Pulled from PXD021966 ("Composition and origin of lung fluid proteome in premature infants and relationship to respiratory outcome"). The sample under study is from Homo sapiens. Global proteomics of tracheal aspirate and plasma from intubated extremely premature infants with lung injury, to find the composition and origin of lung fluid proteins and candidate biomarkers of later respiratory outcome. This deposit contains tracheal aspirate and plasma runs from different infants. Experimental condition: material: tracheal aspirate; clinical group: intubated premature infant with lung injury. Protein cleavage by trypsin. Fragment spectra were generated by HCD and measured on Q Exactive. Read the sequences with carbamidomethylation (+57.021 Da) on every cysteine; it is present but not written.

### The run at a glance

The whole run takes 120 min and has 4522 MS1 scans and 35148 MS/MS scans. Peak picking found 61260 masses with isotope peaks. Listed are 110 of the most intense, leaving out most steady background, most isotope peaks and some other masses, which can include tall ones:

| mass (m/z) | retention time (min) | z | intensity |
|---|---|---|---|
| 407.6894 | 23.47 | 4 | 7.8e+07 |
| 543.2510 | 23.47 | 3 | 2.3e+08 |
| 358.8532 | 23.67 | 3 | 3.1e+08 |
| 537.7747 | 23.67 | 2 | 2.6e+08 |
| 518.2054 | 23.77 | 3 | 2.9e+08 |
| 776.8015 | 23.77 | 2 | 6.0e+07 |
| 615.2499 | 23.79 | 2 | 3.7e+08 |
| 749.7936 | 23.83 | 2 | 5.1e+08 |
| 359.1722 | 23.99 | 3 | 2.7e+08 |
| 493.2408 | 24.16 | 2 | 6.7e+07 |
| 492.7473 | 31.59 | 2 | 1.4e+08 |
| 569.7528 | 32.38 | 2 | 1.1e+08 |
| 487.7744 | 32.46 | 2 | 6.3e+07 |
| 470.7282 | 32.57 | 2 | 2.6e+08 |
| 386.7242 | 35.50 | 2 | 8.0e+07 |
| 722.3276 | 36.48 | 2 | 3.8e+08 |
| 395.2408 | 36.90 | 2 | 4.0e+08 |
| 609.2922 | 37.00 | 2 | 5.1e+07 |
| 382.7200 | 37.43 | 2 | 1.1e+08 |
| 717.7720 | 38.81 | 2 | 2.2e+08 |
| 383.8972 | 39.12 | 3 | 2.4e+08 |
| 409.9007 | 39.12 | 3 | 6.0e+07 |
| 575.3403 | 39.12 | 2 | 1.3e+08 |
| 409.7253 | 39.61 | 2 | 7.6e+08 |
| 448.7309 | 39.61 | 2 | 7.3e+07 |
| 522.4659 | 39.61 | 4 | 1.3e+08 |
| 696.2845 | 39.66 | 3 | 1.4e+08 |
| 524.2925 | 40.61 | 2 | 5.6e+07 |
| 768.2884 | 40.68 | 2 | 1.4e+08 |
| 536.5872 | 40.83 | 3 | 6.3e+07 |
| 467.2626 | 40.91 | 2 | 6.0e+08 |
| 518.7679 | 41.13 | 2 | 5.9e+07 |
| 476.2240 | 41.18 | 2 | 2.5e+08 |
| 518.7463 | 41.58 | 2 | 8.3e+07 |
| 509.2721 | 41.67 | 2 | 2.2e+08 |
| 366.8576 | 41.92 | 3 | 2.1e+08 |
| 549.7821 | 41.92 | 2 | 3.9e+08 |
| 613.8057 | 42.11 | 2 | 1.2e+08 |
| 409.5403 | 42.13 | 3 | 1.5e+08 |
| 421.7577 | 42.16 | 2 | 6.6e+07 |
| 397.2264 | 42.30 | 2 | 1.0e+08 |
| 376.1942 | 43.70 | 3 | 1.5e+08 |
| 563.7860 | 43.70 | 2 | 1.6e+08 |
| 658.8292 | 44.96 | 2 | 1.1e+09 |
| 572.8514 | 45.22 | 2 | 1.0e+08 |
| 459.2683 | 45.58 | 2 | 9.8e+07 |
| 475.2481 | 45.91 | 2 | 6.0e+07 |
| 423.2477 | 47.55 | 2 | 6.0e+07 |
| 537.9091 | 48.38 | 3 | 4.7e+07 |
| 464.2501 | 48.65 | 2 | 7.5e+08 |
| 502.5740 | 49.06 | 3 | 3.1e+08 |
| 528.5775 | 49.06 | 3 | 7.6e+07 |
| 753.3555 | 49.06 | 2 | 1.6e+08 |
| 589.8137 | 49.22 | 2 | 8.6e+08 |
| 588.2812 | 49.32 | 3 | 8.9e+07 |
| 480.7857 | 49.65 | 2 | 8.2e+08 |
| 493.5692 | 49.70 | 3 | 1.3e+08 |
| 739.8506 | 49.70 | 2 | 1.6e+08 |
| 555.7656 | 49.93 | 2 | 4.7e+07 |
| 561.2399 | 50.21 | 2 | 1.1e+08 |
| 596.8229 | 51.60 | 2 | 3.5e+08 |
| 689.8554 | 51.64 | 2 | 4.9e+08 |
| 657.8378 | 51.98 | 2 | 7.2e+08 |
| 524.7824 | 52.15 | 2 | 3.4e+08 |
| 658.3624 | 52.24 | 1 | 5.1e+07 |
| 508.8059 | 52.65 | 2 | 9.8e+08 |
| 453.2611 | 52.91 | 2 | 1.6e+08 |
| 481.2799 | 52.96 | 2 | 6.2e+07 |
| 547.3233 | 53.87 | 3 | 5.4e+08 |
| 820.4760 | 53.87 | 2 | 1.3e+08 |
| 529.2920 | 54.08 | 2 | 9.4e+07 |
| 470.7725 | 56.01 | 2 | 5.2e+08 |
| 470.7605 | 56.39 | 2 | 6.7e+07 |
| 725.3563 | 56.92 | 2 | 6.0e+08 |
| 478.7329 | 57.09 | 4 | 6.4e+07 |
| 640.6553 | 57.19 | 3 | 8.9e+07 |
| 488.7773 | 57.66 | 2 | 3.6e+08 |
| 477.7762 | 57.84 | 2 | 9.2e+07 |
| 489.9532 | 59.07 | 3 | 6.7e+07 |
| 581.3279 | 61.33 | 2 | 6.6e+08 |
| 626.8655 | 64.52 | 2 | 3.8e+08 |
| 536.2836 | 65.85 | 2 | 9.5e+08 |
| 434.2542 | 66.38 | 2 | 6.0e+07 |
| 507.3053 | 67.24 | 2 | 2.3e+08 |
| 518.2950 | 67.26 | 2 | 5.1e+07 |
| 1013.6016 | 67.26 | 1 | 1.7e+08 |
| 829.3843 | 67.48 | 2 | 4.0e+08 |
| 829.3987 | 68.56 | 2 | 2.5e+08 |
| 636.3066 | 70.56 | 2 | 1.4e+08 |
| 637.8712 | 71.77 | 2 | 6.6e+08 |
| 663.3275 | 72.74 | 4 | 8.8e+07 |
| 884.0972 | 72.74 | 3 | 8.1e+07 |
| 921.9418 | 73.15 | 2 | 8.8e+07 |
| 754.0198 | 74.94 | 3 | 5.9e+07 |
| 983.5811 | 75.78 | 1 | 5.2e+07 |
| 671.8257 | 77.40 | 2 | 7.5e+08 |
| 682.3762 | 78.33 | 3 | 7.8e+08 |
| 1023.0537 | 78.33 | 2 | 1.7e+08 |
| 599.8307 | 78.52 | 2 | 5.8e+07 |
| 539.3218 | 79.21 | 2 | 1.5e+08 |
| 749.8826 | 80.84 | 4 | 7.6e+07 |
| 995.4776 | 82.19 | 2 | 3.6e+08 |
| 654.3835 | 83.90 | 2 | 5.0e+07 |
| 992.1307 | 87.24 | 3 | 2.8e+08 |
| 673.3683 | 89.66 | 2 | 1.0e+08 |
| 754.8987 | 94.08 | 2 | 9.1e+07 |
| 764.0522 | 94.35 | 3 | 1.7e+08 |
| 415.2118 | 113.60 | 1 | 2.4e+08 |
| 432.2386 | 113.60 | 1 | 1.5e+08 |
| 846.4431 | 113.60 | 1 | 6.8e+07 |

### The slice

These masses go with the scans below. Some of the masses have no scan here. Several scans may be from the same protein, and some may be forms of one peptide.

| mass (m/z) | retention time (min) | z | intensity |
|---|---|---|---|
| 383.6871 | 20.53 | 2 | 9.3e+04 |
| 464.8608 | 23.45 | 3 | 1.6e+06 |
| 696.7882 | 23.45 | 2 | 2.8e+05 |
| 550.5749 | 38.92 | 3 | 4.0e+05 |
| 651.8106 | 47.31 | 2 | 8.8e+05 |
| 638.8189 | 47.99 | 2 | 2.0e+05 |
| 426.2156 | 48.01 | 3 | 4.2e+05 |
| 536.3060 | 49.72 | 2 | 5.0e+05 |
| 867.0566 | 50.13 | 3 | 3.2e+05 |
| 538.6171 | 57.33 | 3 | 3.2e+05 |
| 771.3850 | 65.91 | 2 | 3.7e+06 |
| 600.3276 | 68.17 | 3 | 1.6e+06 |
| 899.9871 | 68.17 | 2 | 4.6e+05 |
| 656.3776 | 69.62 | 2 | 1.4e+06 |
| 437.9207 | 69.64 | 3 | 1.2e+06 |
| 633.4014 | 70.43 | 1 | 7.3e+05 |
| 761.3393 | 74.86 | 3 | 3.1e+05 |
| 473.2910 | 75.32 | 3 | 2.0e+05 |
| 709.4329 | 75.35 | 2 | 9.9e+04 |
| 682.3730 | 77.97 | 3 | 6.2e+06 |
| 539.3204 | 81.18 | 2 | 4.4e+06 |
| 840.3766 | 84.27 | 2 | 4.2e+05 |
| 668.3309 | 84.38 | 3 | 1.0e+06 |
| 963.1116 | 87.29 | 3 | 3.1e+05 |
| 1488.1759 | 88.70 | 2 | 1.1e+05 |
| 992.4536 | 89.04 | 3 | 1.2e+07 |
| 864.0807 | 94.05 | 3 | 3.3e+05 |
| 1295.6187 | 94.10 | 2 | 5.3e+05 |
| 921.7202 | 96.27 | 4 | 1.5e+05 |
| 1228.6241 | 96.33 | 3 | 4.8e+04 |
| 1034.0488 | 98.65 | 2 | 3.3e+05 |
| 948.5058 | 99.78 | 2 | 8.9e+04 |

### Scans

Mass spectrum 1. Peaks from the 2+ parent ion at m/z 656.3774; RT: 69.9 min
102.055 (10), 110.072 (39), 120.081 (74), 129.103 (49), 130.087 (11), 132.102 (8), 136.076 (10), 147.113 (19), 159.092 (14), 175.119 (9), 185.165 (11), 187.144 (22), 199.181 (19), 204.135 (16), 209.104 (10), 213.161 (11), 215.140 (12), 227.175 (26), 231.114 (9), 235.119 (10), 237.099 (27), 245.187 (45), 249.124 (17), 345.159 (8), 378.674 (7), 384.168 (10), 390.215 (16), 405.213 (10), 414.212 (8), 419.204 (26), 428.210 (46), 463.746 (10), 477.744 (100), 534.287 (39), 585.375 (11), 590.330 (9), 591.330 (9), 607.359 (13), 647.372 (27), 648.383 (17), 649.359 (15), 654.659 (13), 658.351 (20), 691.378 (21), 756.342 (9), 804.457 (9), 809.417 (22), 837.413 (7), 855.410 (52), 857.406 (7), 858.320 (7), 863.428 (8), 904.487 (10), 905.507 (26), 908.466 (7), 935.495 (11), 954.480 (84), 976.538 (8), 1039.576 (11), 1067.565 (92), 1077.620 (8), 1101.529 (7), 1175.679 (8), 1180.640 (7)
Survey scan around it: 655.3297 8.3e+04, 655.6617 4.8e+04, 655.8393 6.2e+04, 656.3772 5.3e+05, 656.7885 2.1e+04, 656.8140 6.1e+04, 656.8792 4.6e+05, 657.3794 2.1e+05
Candidate peptides:
- RHPDYSVVLLL (high)
Protein: Albumin (ALB, P02768)
Fragment assignments:
* 477.744 = b8++
* 1067.565 = b9
* 954.480 = b8
* 855.410 = b7
* 428.210 = b7++
* 245.187 = y2
* 534.287 = b9++
* 110.072 = immonium H
* 647.372 = parent-H2O++
* 227.175 = y2-H2O
* 419.204 = b7-H2O++
* 213.161 = internal-VL
* 185.165 = internal-VL-CO
* 1039.576 = a9
* 136.076 = immonium Y
* 235.119 = internal-HP
* 756.342 = b6
* 132.102 = y1
* 1180.640 = b10
* 378.674 = b6++

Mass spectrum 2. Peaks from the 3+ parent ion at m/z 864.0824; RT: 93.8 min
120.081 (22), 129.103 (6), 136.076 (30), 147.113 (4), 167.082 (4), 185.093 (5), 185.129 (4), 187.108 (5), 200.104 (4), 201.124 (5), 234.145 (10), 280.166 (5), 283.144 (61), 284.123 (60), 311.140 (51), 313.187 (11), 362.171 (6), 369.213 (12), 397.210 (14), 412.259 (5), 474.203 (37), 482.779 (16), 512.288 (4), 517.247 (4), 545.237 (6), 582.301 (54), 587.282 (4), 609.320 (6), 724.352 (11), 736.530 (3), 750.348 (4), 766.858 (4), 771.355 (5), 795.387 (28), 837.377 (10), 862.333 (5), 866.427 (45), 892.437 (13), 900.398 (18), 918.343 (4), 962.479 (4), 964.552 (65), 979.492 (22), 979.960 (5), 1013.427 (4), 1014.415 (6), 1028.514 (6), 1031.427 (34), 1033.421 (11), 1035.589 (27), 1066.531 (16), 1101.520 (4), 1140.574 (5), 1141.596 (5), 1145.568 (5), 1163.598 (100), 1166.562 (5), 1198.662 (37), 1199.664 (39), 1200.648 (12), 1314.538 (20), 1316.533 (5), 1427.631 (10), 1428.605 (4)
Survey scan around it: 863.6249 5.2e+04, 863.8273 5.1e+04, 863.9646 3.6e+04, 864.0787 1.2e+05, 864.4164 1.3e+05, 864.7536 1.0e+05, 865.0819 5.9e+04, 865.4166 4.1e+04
Candidate peptides:
- IAEVENDEMPADLPSLAADFVESK (high)
Protein: Albumin (ALB, P02768)
Fragment assignments:
* 1163.598 = y11
* 284.123 = internal-PAD
* 582.301 = y11++
* 866.427 = y8
* 1031.427 = b9
* 795.387 = y7
* 979.492 = y9
* 120.081 = immonium F
* 1314.538 = b12
* 900.398 = b8
* 1066.531 = y10
* 397.210 = internal-PADL
* 369.213 = internal-PSLA
* 724.352 = y6
* 1427.631 = b13
* 234.145 = y2
* 1014.415 = b9-NH3
* 609.320 = y5
* 362.171 = internal-DFV
* 129.103 = y1-H2O
* 1145.568 = y11-H2O
* 771.355 = b7
* 201.124 = internal-SL
* 185.093 = internal-PS
* 147.113 = y1
* 185.129 = b2
* 1013.427 = b9-H2O
* 962.479 = y9-NH3
* 167.082 = internal-PS-H2O

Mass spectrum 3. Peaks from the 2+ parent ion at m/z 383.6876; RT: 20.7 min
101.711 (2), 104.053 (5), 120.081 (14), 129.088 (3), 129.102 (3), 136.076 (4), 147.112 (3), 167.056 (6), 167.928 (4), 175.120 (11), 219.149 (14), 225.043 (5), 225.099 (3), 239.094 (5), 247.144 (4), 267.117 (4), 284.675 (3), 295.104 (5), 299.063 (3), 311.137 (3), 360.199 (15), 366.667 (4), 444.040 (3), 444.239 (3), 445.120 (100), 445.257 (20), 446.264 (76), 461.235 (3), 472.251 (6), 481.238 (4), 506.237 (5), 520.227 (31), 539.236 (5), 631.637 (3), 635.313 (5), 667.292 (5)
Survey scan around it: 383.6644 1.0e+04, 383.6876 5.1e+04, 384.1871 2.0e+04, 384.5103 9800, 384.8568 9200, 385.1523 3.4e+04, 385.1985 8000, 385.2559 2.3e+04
Candidate peptides:
- VFCGAGR (fairly high)
Protein: Follistatin-related protein 1 (FSTL1, Q12841)
Fragment assignments:
* 520.227 = y5
* 360.199 = y4
* 219.149 = a2
* 120.081 = immonium F
* 175.120 = y1
* 667.292 = y6
* 247.144 = b2

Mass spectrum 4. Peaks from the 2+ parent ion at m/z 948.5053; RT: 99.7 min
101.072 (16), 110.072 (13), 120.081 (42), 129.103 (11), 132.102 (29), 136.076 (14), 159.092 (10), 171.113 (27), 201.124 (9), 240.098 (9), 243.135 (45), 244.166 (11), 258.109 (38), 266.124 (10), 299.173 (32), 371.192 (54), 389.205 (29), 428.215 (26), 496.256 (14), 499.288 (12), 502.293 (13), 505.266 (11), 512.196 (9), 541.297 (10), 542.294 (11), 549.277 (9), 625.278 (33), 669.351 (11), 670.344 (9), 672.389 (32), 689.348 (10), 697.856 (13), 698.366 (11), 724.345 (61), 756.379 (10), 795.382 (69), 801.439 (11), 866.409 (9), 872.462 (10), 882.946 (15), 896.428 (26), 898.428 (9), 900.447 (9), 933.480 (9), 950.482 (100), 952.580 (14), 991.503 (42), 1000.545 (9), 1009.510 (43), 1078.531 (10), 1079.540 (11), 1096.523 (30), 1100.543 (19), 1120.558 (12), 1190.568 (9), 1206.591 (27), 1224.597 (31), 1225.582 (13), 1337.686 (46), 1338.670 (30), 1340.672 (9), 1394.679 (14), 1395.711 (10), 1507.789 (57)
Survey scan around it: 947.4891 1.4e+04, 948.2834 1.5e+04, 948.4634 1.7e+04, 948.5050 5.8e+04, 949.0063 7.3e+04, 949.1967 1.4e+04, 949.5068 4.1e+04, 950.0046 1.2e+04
Candidate peptides:
- HQMDLVATLSQLGLQEL (high)
Protein: Alpha-2-antiplasmin (SERPINF2, P08697)
Fragment assignments:
* 795.382 = b7
* 724.345 = b6
* 1507.789 = b14
* 371.192 = y3-H2O
* 1337.686 = b12
* 243.135 = y2-H2O
* 1009.510 = b9
* 991.503 = b9-H2O
* 258.109 = internal-QE
* 625.278 = b5
* 672.389 = y6
* 299.173 = internal-QLG
* 1224.597 = b11
* 132.102 = y1
* 389.205 = y3
* 1206.591 = b11-H2O
* 171.113 = internal-VA
* 896.428 = b8
* 428.215 = internal-GLQE
* 101.072 = immonium Q
* 882.946 = b16++
* 496.256 = b9-H2O++
* 502.293 = y4
* 110.072 = immonium H
* 697.856 = b13++
* 1079.540 = b10-NH3
* 505.266 = b9++
* 669.351 = b12++
* 541.297 = y5-H2O
* 689.348 = b13-NH3++
* 1078.531 = b10-H2O
* 266.124 = b2
* 240.098 = internal-QE-H2O
* 512.196 = b4
* 201.124 = internal-LS

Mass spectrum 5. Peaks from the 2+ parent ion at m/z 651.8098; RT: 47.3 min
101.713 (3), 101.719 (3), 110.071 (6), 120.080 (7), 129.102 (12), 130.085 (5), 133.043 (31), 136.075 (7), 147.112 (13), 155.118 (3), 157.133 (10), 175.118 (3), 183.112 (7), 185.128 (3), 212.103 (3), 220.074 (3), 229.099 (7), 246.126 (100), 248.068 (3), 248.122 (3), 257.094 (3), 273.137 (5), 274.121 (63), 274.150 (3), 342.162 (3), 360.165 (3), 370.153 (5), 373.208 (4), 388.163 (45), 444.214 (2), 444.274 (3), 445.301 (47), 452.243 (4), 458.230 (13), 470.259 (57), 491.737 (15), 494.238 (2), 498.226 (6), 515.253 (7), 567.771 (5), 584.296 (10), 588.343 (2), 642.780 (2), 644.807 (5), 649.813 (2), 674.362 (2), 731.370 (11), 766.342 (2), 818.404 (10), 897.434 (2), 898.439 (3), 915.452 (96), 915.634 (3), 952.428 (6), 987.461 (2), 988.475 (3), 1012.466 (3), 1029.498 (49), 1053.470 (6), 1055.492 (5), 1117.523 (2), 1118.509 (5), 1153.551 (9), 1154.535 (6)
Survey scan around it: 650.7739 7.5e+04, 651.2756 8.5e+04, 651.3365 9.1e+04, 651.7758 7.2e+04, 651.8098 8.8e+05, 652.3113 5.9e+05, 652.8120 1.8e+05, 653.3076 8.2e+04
Candidate peptides:
- CLNPSFNPPEK (high)
Protein: Follistatin-related protein 1 (FSTL1, Q12841)
Fragment assignments:
* 246.126 = a2
* 915.452 = y8
* 274.121 = b2
* 470.259 = y4
* 1029.498 = y9
* 388.163 = b3
* 133.043 = a1
* 458.230 = y8++
* 147.112 = y1
* 129.102 = y1-H2O
* 731.370 = y6
* 818.404 = y7
* 584.296 = y5
* 120.080 = immonium F
* 515.253 = y9++
* 370.153 = b3-H2O
* 130.085 = y1-NH3
* 373.208 = y3
* 360.165 = a3
* 1012.466 = y9-NH3
* 212.103 = internal-NP

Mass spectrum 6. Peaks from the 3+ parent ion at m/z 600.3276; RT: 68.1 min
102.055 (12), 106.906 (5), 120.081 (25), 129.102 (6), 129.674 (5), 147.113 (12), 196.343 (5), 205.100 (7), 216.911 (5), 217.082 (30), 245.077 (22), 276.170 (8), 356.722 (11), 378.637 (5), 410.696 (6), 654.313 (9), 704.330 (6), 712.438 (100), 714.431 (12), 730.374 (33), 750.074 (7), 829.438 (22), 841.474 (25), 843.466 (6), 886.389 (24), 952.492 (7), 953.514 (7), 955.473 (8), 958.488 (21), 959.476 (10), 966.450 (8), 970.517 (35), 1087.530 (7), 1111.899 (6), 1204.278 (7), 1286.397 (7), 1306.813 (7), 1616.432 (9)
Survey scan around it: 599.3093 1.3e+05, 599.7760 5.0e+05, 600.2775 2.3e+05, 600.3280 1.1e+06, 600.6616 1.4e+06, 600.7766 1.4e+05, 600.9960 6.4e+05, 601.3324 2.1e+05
Candidate peptides:
- DEFKPLVEEPQNLIK (fairly high)
Protein: Albumin (ALB, P02768)
Fragment assignments:
* 712.438 = y6
* 970.517 = y8
* 730.374 = b6
* 217.082 = a2
* 120.081 = immonium F
* 841.474 = y7
* 829.438 = b7
* 245.077 = b2
* 958.488 = b8
* 102.055 = immonium E
* 147.113 = y1
* 356.722 = y6++
* 276.170 = internal-FK
* 1087.530 = b9
* 129.102 = y1-H2O

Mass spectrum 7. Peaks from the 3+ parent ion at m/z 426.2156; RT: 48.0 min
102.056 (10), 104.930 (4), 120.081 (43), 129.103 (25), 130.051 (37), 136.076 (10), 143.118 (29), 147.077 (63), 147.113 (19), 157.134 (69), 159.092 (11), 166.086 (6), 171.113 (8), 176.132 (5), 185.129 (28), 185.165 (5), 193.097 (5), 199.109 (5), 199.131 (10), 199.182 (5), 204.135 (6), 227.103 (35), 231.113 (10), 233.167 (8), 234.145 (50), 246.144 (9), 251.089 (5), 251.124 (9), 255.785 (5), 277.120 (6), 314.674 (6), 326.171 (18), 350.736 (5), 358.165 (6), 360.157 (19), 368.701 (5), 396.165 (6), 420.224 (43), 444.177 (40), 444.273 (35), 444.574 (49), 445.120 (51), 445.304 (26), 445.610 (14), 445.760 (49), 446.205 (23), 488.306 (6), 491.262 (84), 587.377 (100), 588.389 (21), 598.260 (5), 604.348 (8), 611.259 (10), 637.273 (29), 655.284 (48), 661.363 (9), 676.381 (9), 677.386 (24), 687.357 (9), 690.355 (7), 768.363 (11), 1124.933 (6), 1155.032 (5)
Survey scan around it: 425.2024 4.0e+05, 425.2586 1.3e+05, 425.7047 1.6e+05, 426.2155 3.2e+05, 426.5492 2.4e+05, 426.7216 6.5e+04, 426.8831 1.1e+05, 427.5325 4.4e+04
Candidate peptides:
- EFHTTGLAWSK (high)
Protein: Adenylyl cyclase-associated protein 1 (CAP1, Q01518)
Fragment assignments:
* 491.262 = y4
* 234.145 = y2
* 655.284 = b6-H2O
* 420.224 = y3
* 120.081 = immonium F
* 129.103 = y1-H2O
* 147.113 = y1
* 768.363 = b7-H2O
* 159.092 = immonium W
* 102.056 = a1
* 661.363 = y6
* 604.348 = y5
* 396.165 = b3-H2O
* 277.120 = b2
* 598.260 = b5-H2O

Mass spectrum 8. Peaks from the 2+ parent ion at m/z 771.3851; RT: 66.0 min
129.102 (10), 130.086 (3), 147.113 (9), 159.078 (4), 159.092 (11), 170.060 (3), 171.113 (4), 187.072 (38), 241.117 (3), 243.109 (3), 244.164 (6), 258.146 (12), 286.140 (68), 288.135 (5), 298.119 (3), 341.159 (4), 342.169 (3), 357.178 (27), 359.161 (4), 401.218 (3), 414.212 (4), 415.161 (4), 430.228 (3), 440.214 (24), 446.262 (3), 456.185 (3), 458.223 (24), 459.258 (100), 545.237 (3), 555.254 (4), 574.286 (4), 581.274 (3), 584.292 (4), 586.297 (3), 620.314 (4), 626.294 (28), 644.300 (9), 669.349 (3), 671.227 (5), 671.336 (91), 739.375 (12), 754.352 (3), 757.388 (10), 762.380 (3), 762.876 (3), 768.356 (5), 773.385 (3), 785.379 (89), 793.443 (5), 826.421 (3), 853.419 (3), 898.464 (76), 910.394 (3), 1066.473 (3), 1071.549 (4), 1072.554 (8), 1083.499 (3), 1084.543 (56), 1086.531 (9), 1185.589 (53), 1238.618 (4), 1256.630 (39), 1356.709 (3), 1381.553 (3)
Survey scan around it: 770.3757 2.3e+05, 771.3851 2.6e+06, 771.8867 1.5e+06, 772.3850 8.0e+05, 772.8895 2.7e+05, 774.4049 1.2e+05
Candidate peptides:
- DAVATWLNPDPSQK (high)
Protein: Osteopontin (SPP1, P10451)
Fragment assignments:
* 459.258 = y4
* 671.336 = y6
* 785.379 = y7
* 898.464 = y8
* 286.140 = b3
* 1084.543 = y9
* 1185.589 = y10
* 1256.630 = y11
* 187.072 = b2
* 626.294 = b6-H2O
* 357.178 = b4
* 458.223 = b5
* 440.214 = b5-H2O
* 258.146 = a3
* 739.375 = b7-H2O
* 159.092 = immonium W
* 129.102 = y1-H2O
* 757.388 = b7
* 147.113 = y1
* 644.300 = b6
* 288.135 = internal-TW
* 768.356 = y7-NH3
* 171.113 = internal-AV
* 159.078 = a2
* 1238.618 = y11-H2O
* 414.212 = internal-WLN
* 584.292 = y10-H2O++
* 574.286 = y5
* 762.876 = parent-NH3++
* 401.218 = internal-TWL
* 130.086 = y1-NH3
* 430.228 = a5
* 762.380 = parent-H2O++
* 853.419 = b8-H2O
* 669.349 = y12-H2O++

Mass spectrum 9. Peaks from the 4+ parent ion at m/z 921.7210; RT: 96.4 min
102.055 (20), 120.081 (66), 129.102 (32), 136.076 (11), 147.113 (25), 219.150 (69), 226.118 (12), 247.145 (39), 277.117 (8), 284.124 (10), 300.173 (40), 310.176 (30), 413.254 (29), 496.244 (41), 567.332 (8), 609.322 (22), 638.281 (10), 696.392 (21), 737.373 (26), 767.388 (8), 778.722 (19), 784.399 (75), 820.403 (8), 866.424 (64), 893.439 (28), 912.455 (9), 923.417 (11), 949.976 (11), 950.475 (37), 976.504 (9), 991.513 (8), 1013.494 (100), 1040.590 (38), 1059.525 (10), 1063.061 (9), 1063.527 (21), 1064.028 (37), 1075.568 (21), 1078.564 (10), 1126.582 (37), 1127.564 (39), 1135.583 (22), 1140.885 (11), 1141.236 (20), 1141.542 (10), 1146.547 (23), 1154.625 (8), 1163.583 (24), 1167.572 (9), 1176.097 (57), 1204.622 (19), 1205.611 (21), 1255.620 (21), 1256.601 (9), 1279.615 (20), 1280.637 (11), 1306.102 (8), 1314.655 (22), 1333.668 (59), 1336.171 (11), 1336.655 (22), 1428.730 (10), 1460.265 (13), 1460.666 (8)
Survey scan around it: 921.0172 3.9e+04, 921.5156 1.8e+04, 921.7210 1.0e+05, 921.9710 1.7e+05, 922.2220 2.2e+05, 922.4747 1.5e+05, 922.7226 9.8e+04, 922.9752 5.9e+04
Candidate peptides:
- VFDEFKPLVEEPQNLIKQNCELFEQLGEYK (high)
Protein: Albumin (ALB, P02768)
Fragment assignments:
* 1013.494 = y8
* 784.399 = y19+++
* 219.150 = a2
* 120.081 = immonium F
* 866.424 = y7
* 1333.668 = b11
* 1176.097 = y19++
* 496.244 = y4
* 1127.564 = y18++
* 247.145 = b2
* 1064.028 = y17++ isotope
* 1126.582 = y9
* 129.102 = y1-H2O
* 310.176 = y2
* 893.439 = b15++
* 737.373 = y6
* 147.113 = y1
* 1146.547 = y28+++
* 609.322 = y5
* 1255.620 = y10
* 1063.527 = y17++
* 1075.568 = b9
* 1279.615 = b21++
* 102.055 = immonium E
* 1204.622 = b10
* 226.118 = internal-PQ
* 949.976 = y15++
* 136.076 = immonium Y
* 1336.171 = b22++
* 638.281 = b5
* 1167.572 = y19-NH3++
* 976.504 = b8
* 277.117 = internal-EF

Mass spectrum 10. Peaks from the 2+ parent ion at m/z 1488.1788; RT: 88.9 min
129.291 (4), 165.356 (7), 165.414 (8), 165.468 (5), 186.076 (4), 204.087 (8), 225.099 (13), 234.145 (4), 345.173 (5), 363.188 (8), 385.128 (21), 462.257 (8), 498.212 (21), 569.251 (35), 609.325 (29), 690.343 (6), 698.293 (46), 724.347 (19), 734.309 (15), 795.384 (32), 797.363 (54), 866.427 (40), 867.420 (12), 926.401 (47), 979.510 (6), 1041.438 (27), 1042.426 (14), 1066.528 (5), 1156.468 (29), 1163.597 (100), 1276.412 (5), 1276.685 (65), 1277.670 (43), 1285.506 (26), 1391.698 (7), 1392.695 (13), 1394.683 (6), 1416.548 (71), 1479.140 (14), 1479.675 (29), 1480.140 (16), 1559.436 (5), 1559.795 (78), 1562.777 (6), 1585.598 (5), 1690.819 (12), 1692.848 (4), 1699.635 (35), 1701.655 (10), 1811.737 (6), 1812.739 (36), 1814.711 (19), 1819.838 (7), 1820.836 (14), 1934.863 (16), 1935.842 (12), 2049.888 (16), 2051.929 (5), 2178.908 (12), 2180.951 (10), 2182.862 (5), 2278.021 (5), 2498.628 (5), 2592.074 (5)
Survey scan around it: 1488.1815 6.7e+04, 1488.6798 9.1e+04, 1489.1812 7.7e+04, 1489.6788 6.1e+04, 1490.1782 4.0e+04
Compared with scan 2, this peptide measures about 385.12 Da heavier. Shared peaks include that scan's y2, y5, y6, y7, y8, y9, y10 and y11. Shifted by that mass: that scan's b7 to 1156.468 (b10 here), b8 to 1285.506 (b11 here), b9 to 1416.548 (b12 here), b12 to 1699.635 (b15 here), b13 to 1812.739 (b16 here).
Candidate peptides:
- SHCIAEVEN[Deamidated]DEMPADLPSLAADFVESK (high)
Protein: Albumin (ALB, P02768)
Fragment assignments:
* 1163.597 = y11
* 1559.795 = y15
* 1416.548 = b12
* 1276.685 = y12
* 797.363 = b7
* 926.401 = b8
* 698.293 = b6
* 866.427 = y8
* 1812.739 = b16
* 569.251 = b5
* 1699.635 = b15
* 795.384 = y7
* 609.325 = y5
* 1156.468 = b10
* 1479.675 = parent-NH3++
* 1041.438 = b9
* 1285.506 = b11
* 385.128 = b3
* 498.212 = b4
* 724.347 = y6
* 1479.140 = parent-H2O++
* 225.099 = b2
* 1690.819 = y16
* 2180.951 = b20
* 462.257 = y4
* 363.188 = y3
* 1391.698 = y13
* 979.510 = y9
* 345.173 = y3-H2O
* 1066.528 = y10
* 2278.021 = y21
* 234.145 = y2

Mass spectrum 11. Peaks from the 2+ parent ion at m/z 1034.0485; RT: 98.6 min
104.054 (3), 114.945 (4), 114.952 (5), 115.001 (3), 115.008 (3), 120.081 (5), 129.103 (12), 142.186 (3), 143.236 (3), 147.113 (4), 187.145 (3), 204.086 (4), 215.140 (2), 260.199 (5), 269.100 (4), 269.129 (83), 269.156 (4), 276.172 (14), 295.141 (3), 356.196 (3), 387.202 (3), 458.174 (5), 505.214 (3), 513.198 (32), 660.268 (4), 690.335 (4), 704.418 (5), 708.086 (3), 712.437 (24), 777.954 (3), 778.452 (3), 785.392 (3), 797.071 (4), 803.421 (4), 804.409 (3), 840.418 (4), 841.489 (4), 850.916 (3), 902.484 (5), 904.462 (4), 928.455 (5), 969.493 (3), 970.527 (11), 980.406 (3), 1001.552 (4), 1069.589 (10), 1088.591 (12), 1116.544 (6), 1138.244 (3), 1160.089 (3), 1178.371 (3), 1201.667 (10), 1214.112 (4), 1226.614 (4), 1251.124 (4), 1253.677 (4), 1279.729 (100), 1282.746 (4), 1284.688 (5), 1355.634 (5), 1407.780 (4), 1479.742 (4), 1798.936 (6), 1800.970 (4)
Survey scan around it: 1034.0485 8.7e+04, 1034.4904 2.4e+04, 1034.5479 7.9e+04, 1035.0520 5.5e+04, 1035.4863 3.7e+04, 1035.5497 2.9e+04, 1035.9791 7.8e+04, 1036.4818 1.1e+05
Candidate peptides: not identified

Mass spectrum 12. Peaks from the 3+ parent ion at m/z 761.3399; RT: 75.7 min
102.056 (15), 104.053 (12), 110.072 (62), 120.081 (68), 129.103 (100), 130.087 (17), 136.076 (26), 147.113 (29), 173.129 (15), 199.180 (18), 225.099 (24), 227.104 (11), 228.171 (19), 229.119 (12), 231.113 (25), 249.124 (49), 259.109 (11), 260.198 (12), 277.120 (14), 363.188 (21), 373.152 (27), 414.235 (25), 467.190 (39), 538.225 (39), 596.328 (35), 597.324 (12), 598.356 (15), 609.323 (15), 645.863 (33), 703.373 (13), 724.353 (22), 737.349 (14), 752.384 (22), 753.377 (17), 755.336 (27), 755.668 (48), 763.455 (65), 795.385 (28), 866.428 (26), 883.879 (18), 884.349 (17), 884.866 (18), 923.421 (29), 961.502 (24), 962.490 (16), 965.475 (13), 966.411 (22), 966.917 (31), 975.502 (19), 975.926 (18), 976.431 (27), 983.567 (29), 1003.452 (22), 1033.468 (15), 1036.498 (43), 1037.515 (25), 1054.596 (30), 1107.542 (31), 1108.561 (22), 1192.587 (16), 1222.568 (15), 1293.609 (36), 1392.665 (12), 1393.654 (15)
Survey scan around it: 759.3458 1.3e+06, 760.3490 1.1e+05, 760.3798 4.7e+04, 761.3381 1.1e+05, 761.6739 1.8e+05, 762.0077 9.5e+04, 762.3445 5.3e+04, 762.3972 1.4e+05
Candidate peptides:
- EFNAETFTFHADICTLSEK with a sodium ion in place of a proton (+21.982 Da) (unlocalised) (low)
Protein: Albumin (ALB, P02768), if the peptide is right
Fragment assignments:
* 129.103 = y1-H2O
* 120.081 = immonium F
* 110.072 = immonium H
* 249.124 = a2
* 755.668 = parent-NH3+++
* 1036.498 = y9
* 147.113 = y1
* 373.152 = b3-H2O
* 755.336 = parent-H2O+++
* 1003.452 = y17++
* 363.188 = y3
* 130.087 = y1-NH3
* 102.056 = a1
* 737.349 = y6
* 277.120 = b2
* 259.109 = b2-H2O

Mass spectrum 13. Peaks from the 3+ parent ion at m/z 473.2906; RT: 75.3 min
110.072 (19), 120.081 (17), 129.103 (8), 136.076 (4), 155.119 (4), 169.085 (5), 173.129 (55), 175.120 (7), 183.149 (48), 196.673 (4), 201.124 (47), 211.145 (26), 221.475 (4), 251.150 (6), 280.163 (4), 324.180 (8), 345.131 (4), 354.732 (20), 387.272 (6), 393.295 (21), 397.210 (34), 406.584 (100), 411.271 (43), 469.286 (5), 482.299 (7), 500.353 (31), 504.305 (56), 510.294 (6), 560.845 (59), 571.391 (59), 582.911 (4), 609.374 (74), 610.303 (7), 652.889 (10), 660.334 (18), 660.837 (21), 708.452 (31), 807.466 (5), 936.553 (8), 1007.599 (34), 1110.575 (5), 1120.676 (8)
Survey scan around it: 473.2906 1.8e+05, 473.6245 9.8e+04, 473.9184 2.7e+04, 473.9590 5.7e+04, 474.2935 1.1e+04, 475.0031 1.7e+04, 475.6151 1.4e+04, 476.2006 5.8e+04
Candidate peptides:
- LSPLADLHALVLR (high)
Protein: Hemoglobin subunit mu (HBM, Q6B0K9) (or a close relative)
Fragment assignments:
* 406.584 = y11+++
* 609.374 = y11++
* 560.845 = y10++
* 571.391 = y5
* 504.305 = y9++
* 173.129 = a2
* 183.149 = internal-PL-CO
* 201.124 = b2
* 411.271 = y7++
* 1007.599 = y9
* 397.210 = internal-PLAD
* 500.353 = y4
* 708.452 = y6
* 211.145 = internal-PL
* 354.732 = y6++
* 110.072 = immonium H
* 652.889 = y12++
* 1120.676 = y10
* 936.553 = y8
* 175.120 = y1
* 482.299 = b5
* 510.294 = internal-PLADL
* 387.272 = y3
* 251.150 = internal-LH
* 280.163 = b3-H2O

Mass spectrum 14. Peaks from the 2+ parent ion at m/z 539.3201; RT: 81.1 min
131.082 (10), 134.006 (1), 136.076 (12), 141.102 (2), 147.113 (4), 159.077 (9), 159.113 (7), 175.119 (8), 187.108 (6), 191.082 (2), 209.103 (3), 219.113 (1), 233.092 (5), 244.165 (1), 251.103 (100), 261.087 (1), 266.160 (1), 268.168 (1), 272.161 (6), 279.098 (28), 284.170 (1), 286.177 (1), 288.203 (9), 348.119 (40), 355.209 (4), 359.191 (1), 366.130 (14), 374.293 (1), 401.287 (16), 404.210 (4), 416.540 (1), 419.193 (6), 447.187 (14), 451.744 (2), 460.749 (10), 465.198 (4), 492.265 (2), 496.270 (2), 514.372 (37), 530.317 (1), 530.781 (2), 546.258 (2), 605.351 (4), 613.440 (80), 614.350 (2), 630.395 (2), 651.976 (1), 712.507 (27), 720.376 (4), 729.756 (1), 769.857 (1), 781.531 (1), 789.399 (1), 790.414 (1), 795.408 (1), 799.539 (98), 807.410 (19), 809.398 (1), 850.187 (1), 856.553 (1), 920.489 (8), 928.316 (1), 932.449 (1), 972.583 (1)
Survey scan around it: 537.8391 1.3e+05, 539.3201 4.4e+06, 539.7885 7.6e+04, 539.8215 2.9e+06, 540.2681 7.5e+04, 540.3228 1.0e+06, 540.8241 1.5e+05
Candidate peptides:
- DYSVVLLLR (high)
Protein: Albumin (ALB, P02768)
Fragment assignments:
* 251.103 = a2
* 799.539 = y7
* 613.440 = y5
* 348.119 = b3-H2O
* 514.372 = y4
* 279.098 = b2
* 712.507 = y6
* 401.287 = y3
* 447.187 = b4-H2O
* 366.130 = b3
* 136.076 = immonium Y
* 288.203 = y2
* 175.119 = y1
* 159.113 = internal-SV-CO
* 187.108 = internal-SV
* 465.198 = b4
* 546.258 = b5-H2O
* 781.531 = y7-H2O
* 268.168 = internal-SVV-H2O
* 530.317 = parent-H2O++
* 286.177 = internal-SVV
* 261.087 = b2-H2O

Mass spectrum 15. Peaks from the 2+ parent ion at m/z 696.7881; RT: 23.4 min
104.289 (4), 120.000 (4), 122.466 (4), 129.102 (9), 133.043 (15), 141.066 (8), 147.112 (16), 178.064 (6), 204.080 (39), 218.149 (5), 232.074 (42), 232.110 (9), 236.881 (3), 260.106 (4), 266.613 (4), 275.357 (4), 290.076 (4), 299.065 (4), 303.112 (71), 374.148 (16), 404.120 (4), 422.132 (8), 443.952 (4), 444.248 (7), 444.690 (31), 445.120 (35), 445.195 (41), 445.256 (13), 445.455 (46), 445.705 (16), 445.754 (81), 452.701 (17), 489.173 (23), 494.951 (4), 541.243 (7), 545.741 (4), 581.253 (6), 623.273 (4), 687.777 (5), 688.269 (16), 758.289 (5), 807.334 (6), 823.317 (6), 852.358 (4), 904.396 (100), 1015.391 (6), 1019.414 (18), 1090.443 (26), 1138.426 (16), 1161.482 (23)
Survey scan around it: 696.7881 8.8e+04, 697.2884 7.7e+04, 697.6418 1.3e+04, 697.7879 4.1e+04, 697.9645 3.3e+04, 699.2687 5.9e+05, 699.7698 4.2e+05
Candidate peptides:
- CAAADPHECYAK (high)
Protein: Albumin (ALB, P02768)
Fragment assignments:
* 904.396 = y7
* 303.112 = b3
* 232.074 = b2
* 204.080 = a2
* 489.173 = b5
* 1019.414 = y8
* 452.701 = y7++
* 688.269 = parent-NH3++
* 147.112 = y1
* 374.148 = b4
* 133.043 = a1
* 129.102 = y1-H2O
* 541.243 = y4
* 581.253 = y10++
* 758.289 = internal-PHECYA
* 687.777 = parent-H2O++
* 218.149 = y2

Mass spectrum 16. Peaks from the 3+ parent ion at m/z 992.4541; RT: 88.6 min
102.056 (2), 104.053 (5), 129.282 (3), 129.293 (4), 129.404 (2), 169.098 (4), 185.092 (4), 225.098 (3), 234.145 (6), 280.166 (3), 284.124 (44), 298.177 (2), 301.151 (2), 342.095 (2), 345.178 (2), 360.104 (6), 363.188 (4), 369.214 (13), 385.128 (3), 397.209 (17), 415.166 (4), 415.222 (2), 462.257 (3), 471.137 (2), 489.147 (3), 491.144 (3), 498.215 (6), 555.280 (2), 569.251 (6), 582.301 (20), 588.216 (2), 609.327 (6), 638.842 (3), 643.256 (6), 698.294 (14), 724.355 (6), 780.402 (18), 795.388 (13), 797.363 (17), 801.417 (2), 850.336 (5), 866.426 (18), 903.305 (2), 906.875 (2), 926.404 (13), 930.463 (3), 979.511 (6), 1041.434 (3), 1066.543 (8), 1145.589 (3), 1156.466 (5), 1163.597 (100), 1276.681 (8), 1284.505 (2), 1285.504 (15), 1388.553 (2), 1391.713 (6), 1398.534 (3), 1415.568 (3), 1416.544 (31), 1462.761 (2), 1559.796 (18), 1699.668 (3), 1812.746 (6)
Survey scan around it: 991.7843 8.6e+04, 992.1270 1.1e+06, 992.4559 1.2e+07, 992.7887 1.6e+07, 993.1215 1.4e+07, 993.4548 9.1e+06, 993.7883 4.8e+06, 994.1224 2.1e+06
The same neutral mass as scan 10, in a different charge state and at about the same time. Recurring here: that scan's y7, y8, y9, y10, y11, y12, y13 and y15.
Candidate peptides:
- SHCIAEVEN[Deamidated]DEMPADLPSLAADFVESK (high)
Protein: Albumin (ALB, P02768)
Fragment assignments:
* 1163.597 = y11
* 284.124 = internal-PAD
* 1416.544 = b12
* 582.301 = y11++
* 866.426 = y8
* 780.402 = y15++
* 1559.796 = y15
* 397.209 = internal-PADL
* 797.363 = b7
* 1285.504 = b11
* 698.294 = b6
* 795.388 = y7
* 369.214 = internal-PSLA
* 926.404 = b8
* 1066.543 = y10
* 1276.681 = y12
* 609.327 = y5
* 1812.746 = b16
* 360.104 = internal-EN[Deamidated]D
* 234.145 = y2
* 979.511 = y9
* 1391.713 = y13
* 724.355 = y6
* 569.251 = b5
* 498.215 = b4
* 643.256 = b11++
* 850.336 = b15++
* 1156.466 = b10
* 104.053 = immonium M
* 363.188 = y3
* 185.092 = internal-PS
* 169.098 = internal-PA
* 415.166 = internal-MPAD
* 1398.534 = b12-H2O
* 1699.668 = b15
* 280.166 = internal-LPS-H2O
* 1145.589 = y11-H2O
* 385.128 = b3
* 225.098 = b2
* 491.144 = internal-N[Deamidated]DEM
* 489.147 = internal-EN[Deamidated]DE
* 638.842 = y12++
* 462.257 = y4
* 1041.434 = b9
* 298.177 = internal-LPS
* 1388.553 = a12
* 906.875 = b16++
* 345.178 = y3-H2O
* 342.095 = internal-EN[Deamidated]D-H2O
* 102.056 = immonium E
* 555.280 = internal-PSLAAD

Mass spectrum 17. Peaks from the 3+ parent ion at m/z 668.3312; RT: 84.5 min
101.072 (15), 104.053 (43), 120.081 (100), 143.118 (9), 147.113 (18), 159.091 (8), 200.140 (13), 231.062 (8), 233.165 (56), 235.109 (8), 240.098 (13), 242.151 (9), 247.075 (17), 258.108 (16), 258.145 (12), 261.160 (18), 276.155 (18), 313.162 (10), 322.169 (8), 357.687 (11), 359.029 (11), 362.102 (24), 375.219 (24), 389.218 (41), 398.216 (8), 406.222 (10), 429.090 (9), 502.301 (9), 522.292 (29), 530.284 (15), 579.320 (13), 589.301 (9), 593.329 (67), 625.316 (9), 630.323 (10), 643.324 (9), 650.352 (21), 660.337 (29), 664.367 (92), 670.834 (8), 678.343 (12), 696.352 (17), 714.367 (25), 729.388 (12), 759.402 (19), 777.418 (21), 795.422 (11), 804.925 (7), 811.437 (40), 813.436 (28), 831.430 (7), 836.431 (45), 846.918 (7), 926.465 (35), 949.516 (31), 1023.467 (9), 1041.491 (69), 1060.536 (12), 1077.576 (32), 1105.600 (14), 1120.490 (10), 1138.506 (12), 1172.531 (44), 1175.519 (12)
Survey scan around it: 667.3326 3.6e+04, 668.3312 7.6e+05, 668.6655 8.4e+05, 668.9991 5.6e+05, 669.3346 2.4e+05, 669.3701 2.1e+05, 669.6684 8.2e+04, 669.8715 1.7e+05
Candidate peptides:
- EQLK[Hex]AVMDDFAAFVEK (fairly high)
Protein: Albumin (ALB, P02768)
Fragment assignments:
* 120.081 = immonium F
* 664.367 = y6
* 1041.491 = y9
* 593.329 = y5
* 1172.531 = y10
* 104.053 = immonium M
* 389.218 = internal-AAFV
* 811.437 = y7
* 926.465 = y8
* 522.292 = y4
* 813.436 = b6-H2O
* 714.367 = b5-H2O
* 362.102 = internal-MDD
* 147.113 = y1
* 276.155 = y2
* 247.075 = internal-MD
* 258.108 = b2
* 101.072 = immonium Q
* 240.098 = b2-H2O
* 258.145 = y2-H2O
* 1175.519 = b9-NH3
* 357.687 = b5-H2O++
* 406.222 = y7++
* 625.316 = y15+++
* 242.151 = internal-QL
* 643.324 = b4-H2O
* 322.169 = b4-H2O++
* 231.062 = internal-DD

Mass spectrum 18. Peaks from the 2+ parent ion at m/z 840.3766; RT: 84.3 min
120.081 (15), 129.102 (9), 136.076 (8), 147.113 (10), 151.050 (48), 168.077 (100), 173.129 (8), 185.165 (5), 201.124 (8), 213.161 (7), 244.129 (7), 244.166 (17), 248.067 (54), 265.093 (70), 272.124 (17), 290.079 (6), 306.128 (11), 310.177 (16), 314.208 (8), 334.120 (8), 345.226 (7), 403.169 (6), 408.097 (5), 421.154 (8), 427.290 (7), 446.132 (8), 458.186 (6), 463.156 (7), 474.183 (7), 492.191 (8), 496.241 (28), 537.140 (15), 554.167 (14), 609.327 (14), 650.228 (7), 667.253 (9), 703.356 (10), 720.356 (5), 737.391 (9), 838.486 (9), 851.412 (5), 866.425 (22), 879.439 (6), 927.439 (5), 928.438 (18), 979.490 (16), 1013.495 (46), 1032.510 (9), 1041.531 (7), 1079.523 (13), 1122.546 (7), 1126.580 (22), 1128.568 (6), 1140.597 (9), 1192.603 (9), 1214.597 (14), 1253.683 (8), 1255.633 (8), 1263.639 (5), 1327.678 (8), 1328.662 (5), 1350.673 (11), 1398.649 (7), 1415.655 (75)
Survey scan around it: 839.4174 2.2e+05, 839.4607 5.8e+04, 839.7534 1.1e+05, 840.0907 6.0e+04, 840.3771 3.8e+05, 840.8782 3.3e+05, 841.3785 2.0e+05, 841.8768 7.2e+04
Candidate peptides: no confident match

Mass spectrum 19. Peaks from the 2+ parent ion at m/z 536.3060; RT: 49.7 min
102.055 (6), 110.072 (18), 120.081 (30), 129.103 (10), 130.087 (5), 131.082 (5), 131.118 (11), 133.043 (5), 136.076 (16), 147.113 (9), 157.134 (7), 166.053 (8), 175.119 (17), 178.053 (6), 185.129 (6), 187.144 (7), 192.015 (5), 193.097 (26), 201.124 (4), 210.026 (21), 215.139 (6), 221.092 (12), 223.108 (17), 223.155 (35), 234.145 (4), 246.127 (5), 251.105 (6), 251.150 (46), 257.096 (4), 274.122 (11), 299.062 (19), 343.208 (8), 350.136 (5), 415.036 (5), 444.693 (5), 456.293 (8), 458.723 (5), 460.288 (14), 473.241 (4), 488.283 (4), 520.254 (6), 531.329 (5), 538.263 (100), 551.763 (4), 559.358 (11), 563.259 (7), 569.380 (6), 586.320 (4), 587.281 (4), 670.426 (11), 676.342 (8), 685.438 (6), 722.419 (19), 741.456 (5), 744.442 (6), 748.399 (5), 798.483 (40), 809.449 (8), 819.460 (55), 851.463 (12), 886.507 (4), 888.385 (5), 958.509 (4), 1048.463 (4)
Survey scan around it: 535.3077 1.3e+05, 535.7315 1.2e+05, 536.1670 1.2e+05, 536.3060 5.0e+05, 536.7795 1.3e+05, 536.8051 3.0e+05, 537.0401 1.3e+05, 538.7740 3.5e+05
Candidate peptides:
- LCGATLIAPR (fairly high)
Protein: Kallikrein-11 (KLK11, Q9UBX7)
Fragment assignments:
* 798.483 = y8
* 175.119 = y1
* 670.426 = y6
* 274.122 = b2
* 456.293 = y4
* 343.208 = y3
* 569.380 = y5
* 246.127 = a2
* 741.456 = y7
* 133.043 = immonium C(cam)
* 958.509 = y9

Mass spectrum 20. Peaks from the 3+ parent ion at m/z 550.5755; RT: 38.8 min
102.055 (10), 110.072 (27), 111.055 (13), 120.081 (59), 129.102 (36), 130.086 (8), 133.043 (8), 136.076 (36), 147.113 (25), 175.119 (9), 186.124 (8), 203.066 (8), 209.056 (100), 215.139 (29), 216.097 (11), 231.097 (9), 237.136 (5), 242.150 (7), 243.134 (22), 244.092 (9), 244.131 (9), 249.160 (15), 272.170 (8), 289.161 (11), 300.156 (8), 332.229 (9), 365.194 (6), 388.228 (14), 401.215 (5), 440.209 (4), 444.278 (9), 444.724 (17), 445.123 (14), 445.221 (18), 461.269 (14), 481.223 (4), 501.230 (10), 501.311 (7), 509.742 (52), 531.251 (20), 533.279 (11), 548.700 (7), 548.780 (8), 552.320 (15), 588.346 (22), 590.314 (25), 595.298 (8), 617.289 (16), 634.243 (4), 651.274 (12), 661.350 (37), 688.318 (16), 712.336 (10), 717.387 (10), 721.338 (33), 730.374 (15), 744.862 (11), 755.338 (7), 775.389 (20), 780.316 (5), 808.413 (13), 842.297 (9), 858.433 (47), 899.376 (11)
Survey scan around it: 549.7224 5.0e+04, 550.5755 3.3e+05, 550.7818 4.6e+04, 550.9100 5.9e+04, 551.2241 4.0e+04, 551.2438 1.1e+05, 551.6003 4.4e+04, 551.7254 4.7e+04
Candidate peptides:
- ADDKETCFAEEGKK, carrying a sodium ion in place of a proton (+21.982 Da) at an undetermined site (fairly high)
Protein: Albumin (ALB, P02768)
Fragment assignments:
* 209.056 = b2
* 120.081 = immonium F
* 661.350 = y6
* 129.102 = y1-H2O
* 721.338 = y12++
* 147.113 = y1
* 590.314 = y5
* 461.269 = y4
* 808.413 = y7
* 102.055 = immonium E
* 712.336 = y12-H2O++
* 842.297 = b7
* 332.229 = y3
* 130.086 = y1-NH3
* 133.043 = immonium C(cam)
* 481.223 = y12+++

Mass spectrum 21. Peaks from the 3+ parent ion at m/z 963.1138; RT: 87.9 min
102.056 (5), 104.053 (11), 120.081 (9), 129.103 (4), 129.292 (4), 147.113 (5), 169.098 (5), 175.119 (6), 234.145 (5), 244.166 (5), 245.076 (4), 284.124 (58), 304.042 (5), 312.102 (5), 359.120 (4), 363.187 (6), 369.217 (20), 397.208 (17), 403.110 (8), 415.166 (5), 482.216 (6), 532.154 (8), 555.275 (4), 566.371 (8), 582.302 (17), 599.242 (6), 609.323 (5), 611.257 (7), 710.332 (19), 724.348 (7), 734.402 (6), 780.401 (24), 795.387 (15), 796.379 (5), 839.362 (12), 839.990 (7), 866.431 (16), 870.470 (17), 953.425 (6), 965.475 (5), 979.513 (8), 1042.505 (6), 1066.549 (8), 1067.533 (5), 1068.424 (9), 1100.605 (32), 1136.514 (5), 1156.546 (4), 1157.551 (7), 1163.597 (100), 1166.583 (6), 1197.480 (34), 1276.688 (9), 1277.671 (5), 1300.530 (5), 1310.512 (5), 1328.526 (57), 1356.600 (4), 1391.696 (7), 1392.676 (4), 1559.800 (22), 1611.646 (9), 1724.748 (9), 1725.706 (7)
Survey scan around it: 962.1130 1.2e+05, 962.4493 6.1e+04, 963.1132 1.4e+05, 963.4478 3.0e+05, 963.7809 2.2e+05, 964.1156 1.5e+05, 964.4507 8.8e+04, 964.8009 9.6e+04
Compared with scan 2, this peptide measures about 297.09 Da heavier. The peaks in common include scan 2's y5, y6, y7, y8, y9, y10, y11 and y11++. Shifted by that mass: that scan's b2 to 482.216 (b4 here), b8 to 1197.480 (b10 here), b9 to 1328.526 (b11 here), b12 to 1611.646 (b14 here), b13 to 1724.748 (b15 here).
Candidate peptides:
- HCIAEVENDEMPADLPSLAADFVESK (high)
Protein: Albumin (ALB, P02768)
Fragment assignments:
* 1163.597 = y11
* 284.124 = internal-PAD
* 1328.526 = b11
* 1197.480 = b10
* 780.401 = y15++
* 1559.800 = y15
* 369.217 = internal-PSLA
* 710.332 = b6
* 582.302 = y11++
* 397.208 = internal-PADL
* 866.431 = y8
* 795.387 = y7
* 839.362 = b7
* 104.053 = immonium M
* 1068.424 = b9
* 1611.646 = b14
* 1276.688 = y12
* 1724.748 = b15
* 120.081 = immonium F
* 1066.549 = y10
* 979.513 = y9
* 1391.696 = y13
* 611.257 = b5
* 724.348 = y6
* 482.216 = b4
* 953.425 = b8
* 599.242 = b10++
* 363.187 = y3
* 609.323 = y5
* 1300.530 = a11
* 415.166 = internal-MPAD
* 1310.512 = b11-H2O
* 102.056 = immonium E
* 234.145 = y2
* 147.113 = y1
* 169.098 = internal-PA
* 245.076 = internal-DE
* 359.120 = internal-END
* 129.103 = y1-H2O
* 555.275 = internal-PSLAAD

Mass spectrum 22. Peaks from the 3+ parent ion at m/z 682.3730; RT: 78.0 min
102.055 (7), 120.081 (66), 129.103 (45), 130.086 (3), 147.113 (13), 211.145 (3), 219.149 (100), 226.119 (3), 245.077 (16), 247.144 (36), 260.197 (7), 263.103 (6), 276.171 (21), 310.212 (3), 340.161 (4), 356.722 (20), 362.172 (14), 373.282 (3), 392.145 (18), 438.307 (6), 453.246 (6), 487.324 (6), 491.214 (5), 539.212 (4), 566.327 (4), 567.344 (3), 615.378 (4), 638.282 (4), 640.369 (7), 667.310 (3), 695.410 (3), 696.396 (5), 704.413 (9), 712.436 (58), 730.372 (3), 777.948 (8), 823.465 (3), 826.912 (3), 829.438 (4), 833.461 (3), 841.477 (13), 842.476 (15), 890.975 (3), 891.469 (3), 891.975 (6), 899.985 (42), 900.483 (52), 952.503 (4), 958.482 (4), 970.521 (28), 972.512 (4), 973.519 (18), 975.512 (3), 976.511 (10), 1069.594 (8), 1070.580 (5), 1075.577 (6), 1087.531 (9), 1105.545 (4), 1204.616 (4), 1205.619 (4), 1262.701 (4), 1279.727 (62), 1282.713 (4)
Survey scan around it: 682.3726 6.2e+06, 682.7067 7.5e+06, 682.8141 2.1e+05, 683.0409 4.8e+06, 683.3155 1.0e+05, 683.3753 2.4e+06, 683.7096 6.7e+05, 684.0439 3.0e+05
Compared with scan 6, the neutral mass is about 246.14 Da heavier. Recurring here: scan 6's y1, y6, y6++, y7 and y8. Moved by the same mass: that scan's b2 to 491.214 (b4 here), b6 to 976.511 (b8 here), b7 to 1075.577 (b9 here), b8 to 1204.616 (b10 here).
Candidate peptides:
- VFDEFKPLVEEPQNLIK (high)
Protein: Albumin (ALB, P02768)
Fragment assignments:
* 219.149 = a2
* 120.081 = immonium F
* 1279.727 = y11
* 712.436 = y6
* 900.483 = y15++ isotope
* 129.103 = y1-H2O
* 899.985 = y15++
* 247.144 = b2
* 970.521 = y8
* 276.171 = internal-FK
* 356.722 = y6++
* 392.145 = internal-FDE
* 973.519 = y16++
* 245.077 = internal-DE
* 842.476 = y14++
* 362.172 = b3
* 147.113 = y1
* 841.477 = y7
* 976.511 = b8
* 704.413 = y12++
* 777.948 = y13++
* 1069.594 = y9
* 102.055 = immonium E
* 640.369 = y11++
* 260.197 = y2
* 263.103 = internal-FD
* 891.975 = y15-NH3++ isotope
* 453.246 = internal-PQNL
* 487.324 = y4
* 1075.577 = b9
* 438.307 = internal-KPLV
* 491.214 = b4
* 952.503 = y8-H2O
* 340.161 = internal-PQN
* 1205.619 = b10 isotope
* 1204.616 = b10
* 638.282 = b5
* 615.378 = y5
* 539.212 = internal-FDEF
* 566.327 = internal-PQNLI
* 1262.701 = y11-NH3
* 833.461 = y14-H2O++
* 891.469 = y15-NH3++
* 373.282 = y3
* 823.465 = y7-H2O
* 695.410 = y6-NH3
* 310.212 = internal-PLV
* 211.145 = internal-PL
* 130.086 = y1-NH3
* 890.975 = y15-H2O++
* 226.119 = internal-PQ

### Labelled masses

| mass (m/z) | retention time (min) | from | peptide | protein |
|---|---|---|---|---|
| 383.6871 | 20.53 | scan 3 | VFCGAGR | FSTL1 |
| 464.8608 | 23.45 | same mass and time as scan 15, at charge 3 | CAAADPHECYAK | ALB |
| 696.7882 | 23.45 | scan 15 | CAAADPHECYAK | ALB |
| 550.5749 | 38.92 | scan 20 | ADDKETCFAEEGKK plus a sodium ion in place of a proton (+21.982 Da), site not determined | ALB |
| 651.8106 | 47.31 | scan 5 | CLNPSFNPPEK | FSTL1 |
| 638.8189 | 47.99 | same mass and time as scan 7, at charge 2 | EFHTTGLAWSK | CAP1 |
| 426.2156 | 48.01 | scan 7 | EFHTTGLAWSK | CAP1 |
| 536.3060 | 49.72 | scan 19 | LCGATLIAPR | KLK11 |
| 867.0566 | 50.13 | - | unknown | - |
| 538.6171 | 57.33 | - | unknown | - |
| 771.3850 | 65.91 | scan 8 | DAVATWLNPDPSQK | SPP1 |
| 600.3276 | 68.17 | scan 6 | DEFKPLVEEPQNLIK | ALB |
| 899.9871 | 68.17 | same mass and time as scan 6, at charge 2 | DEFKPLVEEPQNLIK | ALB |
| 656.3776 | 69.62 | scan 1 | RHPDYSVVLLL | ALB |
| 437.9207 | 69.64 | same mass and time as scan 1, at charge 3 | RHPDYSVVLLL | ALB |
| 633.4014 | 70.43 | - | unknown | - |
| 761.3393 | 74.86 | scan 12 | EFNAETFTFHADICTLSEK and a sodium ion in place of a proton (+21.982 Da), position not fixed by the fragments (only a guess) | ALB, if the peptide is right |
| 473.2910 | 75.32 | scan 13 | LSPLADLHALVLR | HBM (or a close relative) |
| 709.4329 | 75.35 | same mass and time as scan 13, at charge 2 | LSPLADLHALVLR | HBM (or a close relative) |
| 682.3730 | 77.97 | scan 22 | VFDEFKPLVEEPQNLIK | ALB |
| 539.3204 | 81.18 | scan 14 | DYSVVLLLR | ALB |
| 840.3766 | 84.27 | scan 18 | unknown | - |
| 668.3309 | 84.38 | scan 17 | EQLK[Hex]AVMDDFAAFVEK | ALB |
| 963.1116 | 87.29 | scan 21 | HCIAEVENDEMPADLPSLAADFVESK | ALB |
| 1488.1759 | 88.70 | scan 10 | SHCIAEVEN[Deamidated]DEMPADLPSLAADFVESK | ALB |
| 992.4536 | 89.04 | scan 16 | SHCIAEVEN[Deamidated]DEMPADLPSLAADFVESK | ALB |
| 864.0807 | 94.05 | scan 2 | IAEVENDEMPADLPSLAADFVESK | ALB |
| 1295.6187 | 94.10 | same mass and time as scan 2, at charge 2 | IAEVENDEMPADLPSLAADFVESK | ALB |
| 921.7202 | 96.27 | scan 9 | VFDEFKPLVEEPQNLIKQNCELFEQLGEYK | ALB |
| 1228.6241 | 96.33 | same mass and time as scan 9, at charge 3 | VFDEFKPLVEEPQNLIKQNCELFEQLGEYK | ALB |
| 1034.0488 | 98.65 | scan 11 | unknown | - |
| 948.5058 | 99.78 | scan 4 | HQMDLVATLSQLGLQEL | SERPINF2 |

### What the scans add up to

- Scans 1, 2, 6, 9, 10, 14, 15, 16, 17, 20, 21 and 22: 11 peptides of Albumin (ALB, P02768). These scans cover residues 311-337, 361-372, 385-426, 566-581 and 585-598 of its 609 residues. Scan 12 may belong here too.
- Scans 3 and 5: 2 peptides of Follistatin-related protein 1 (FSTL1, Q12841). These scans cover residues 34-40 and 221-231 of its 308 residues.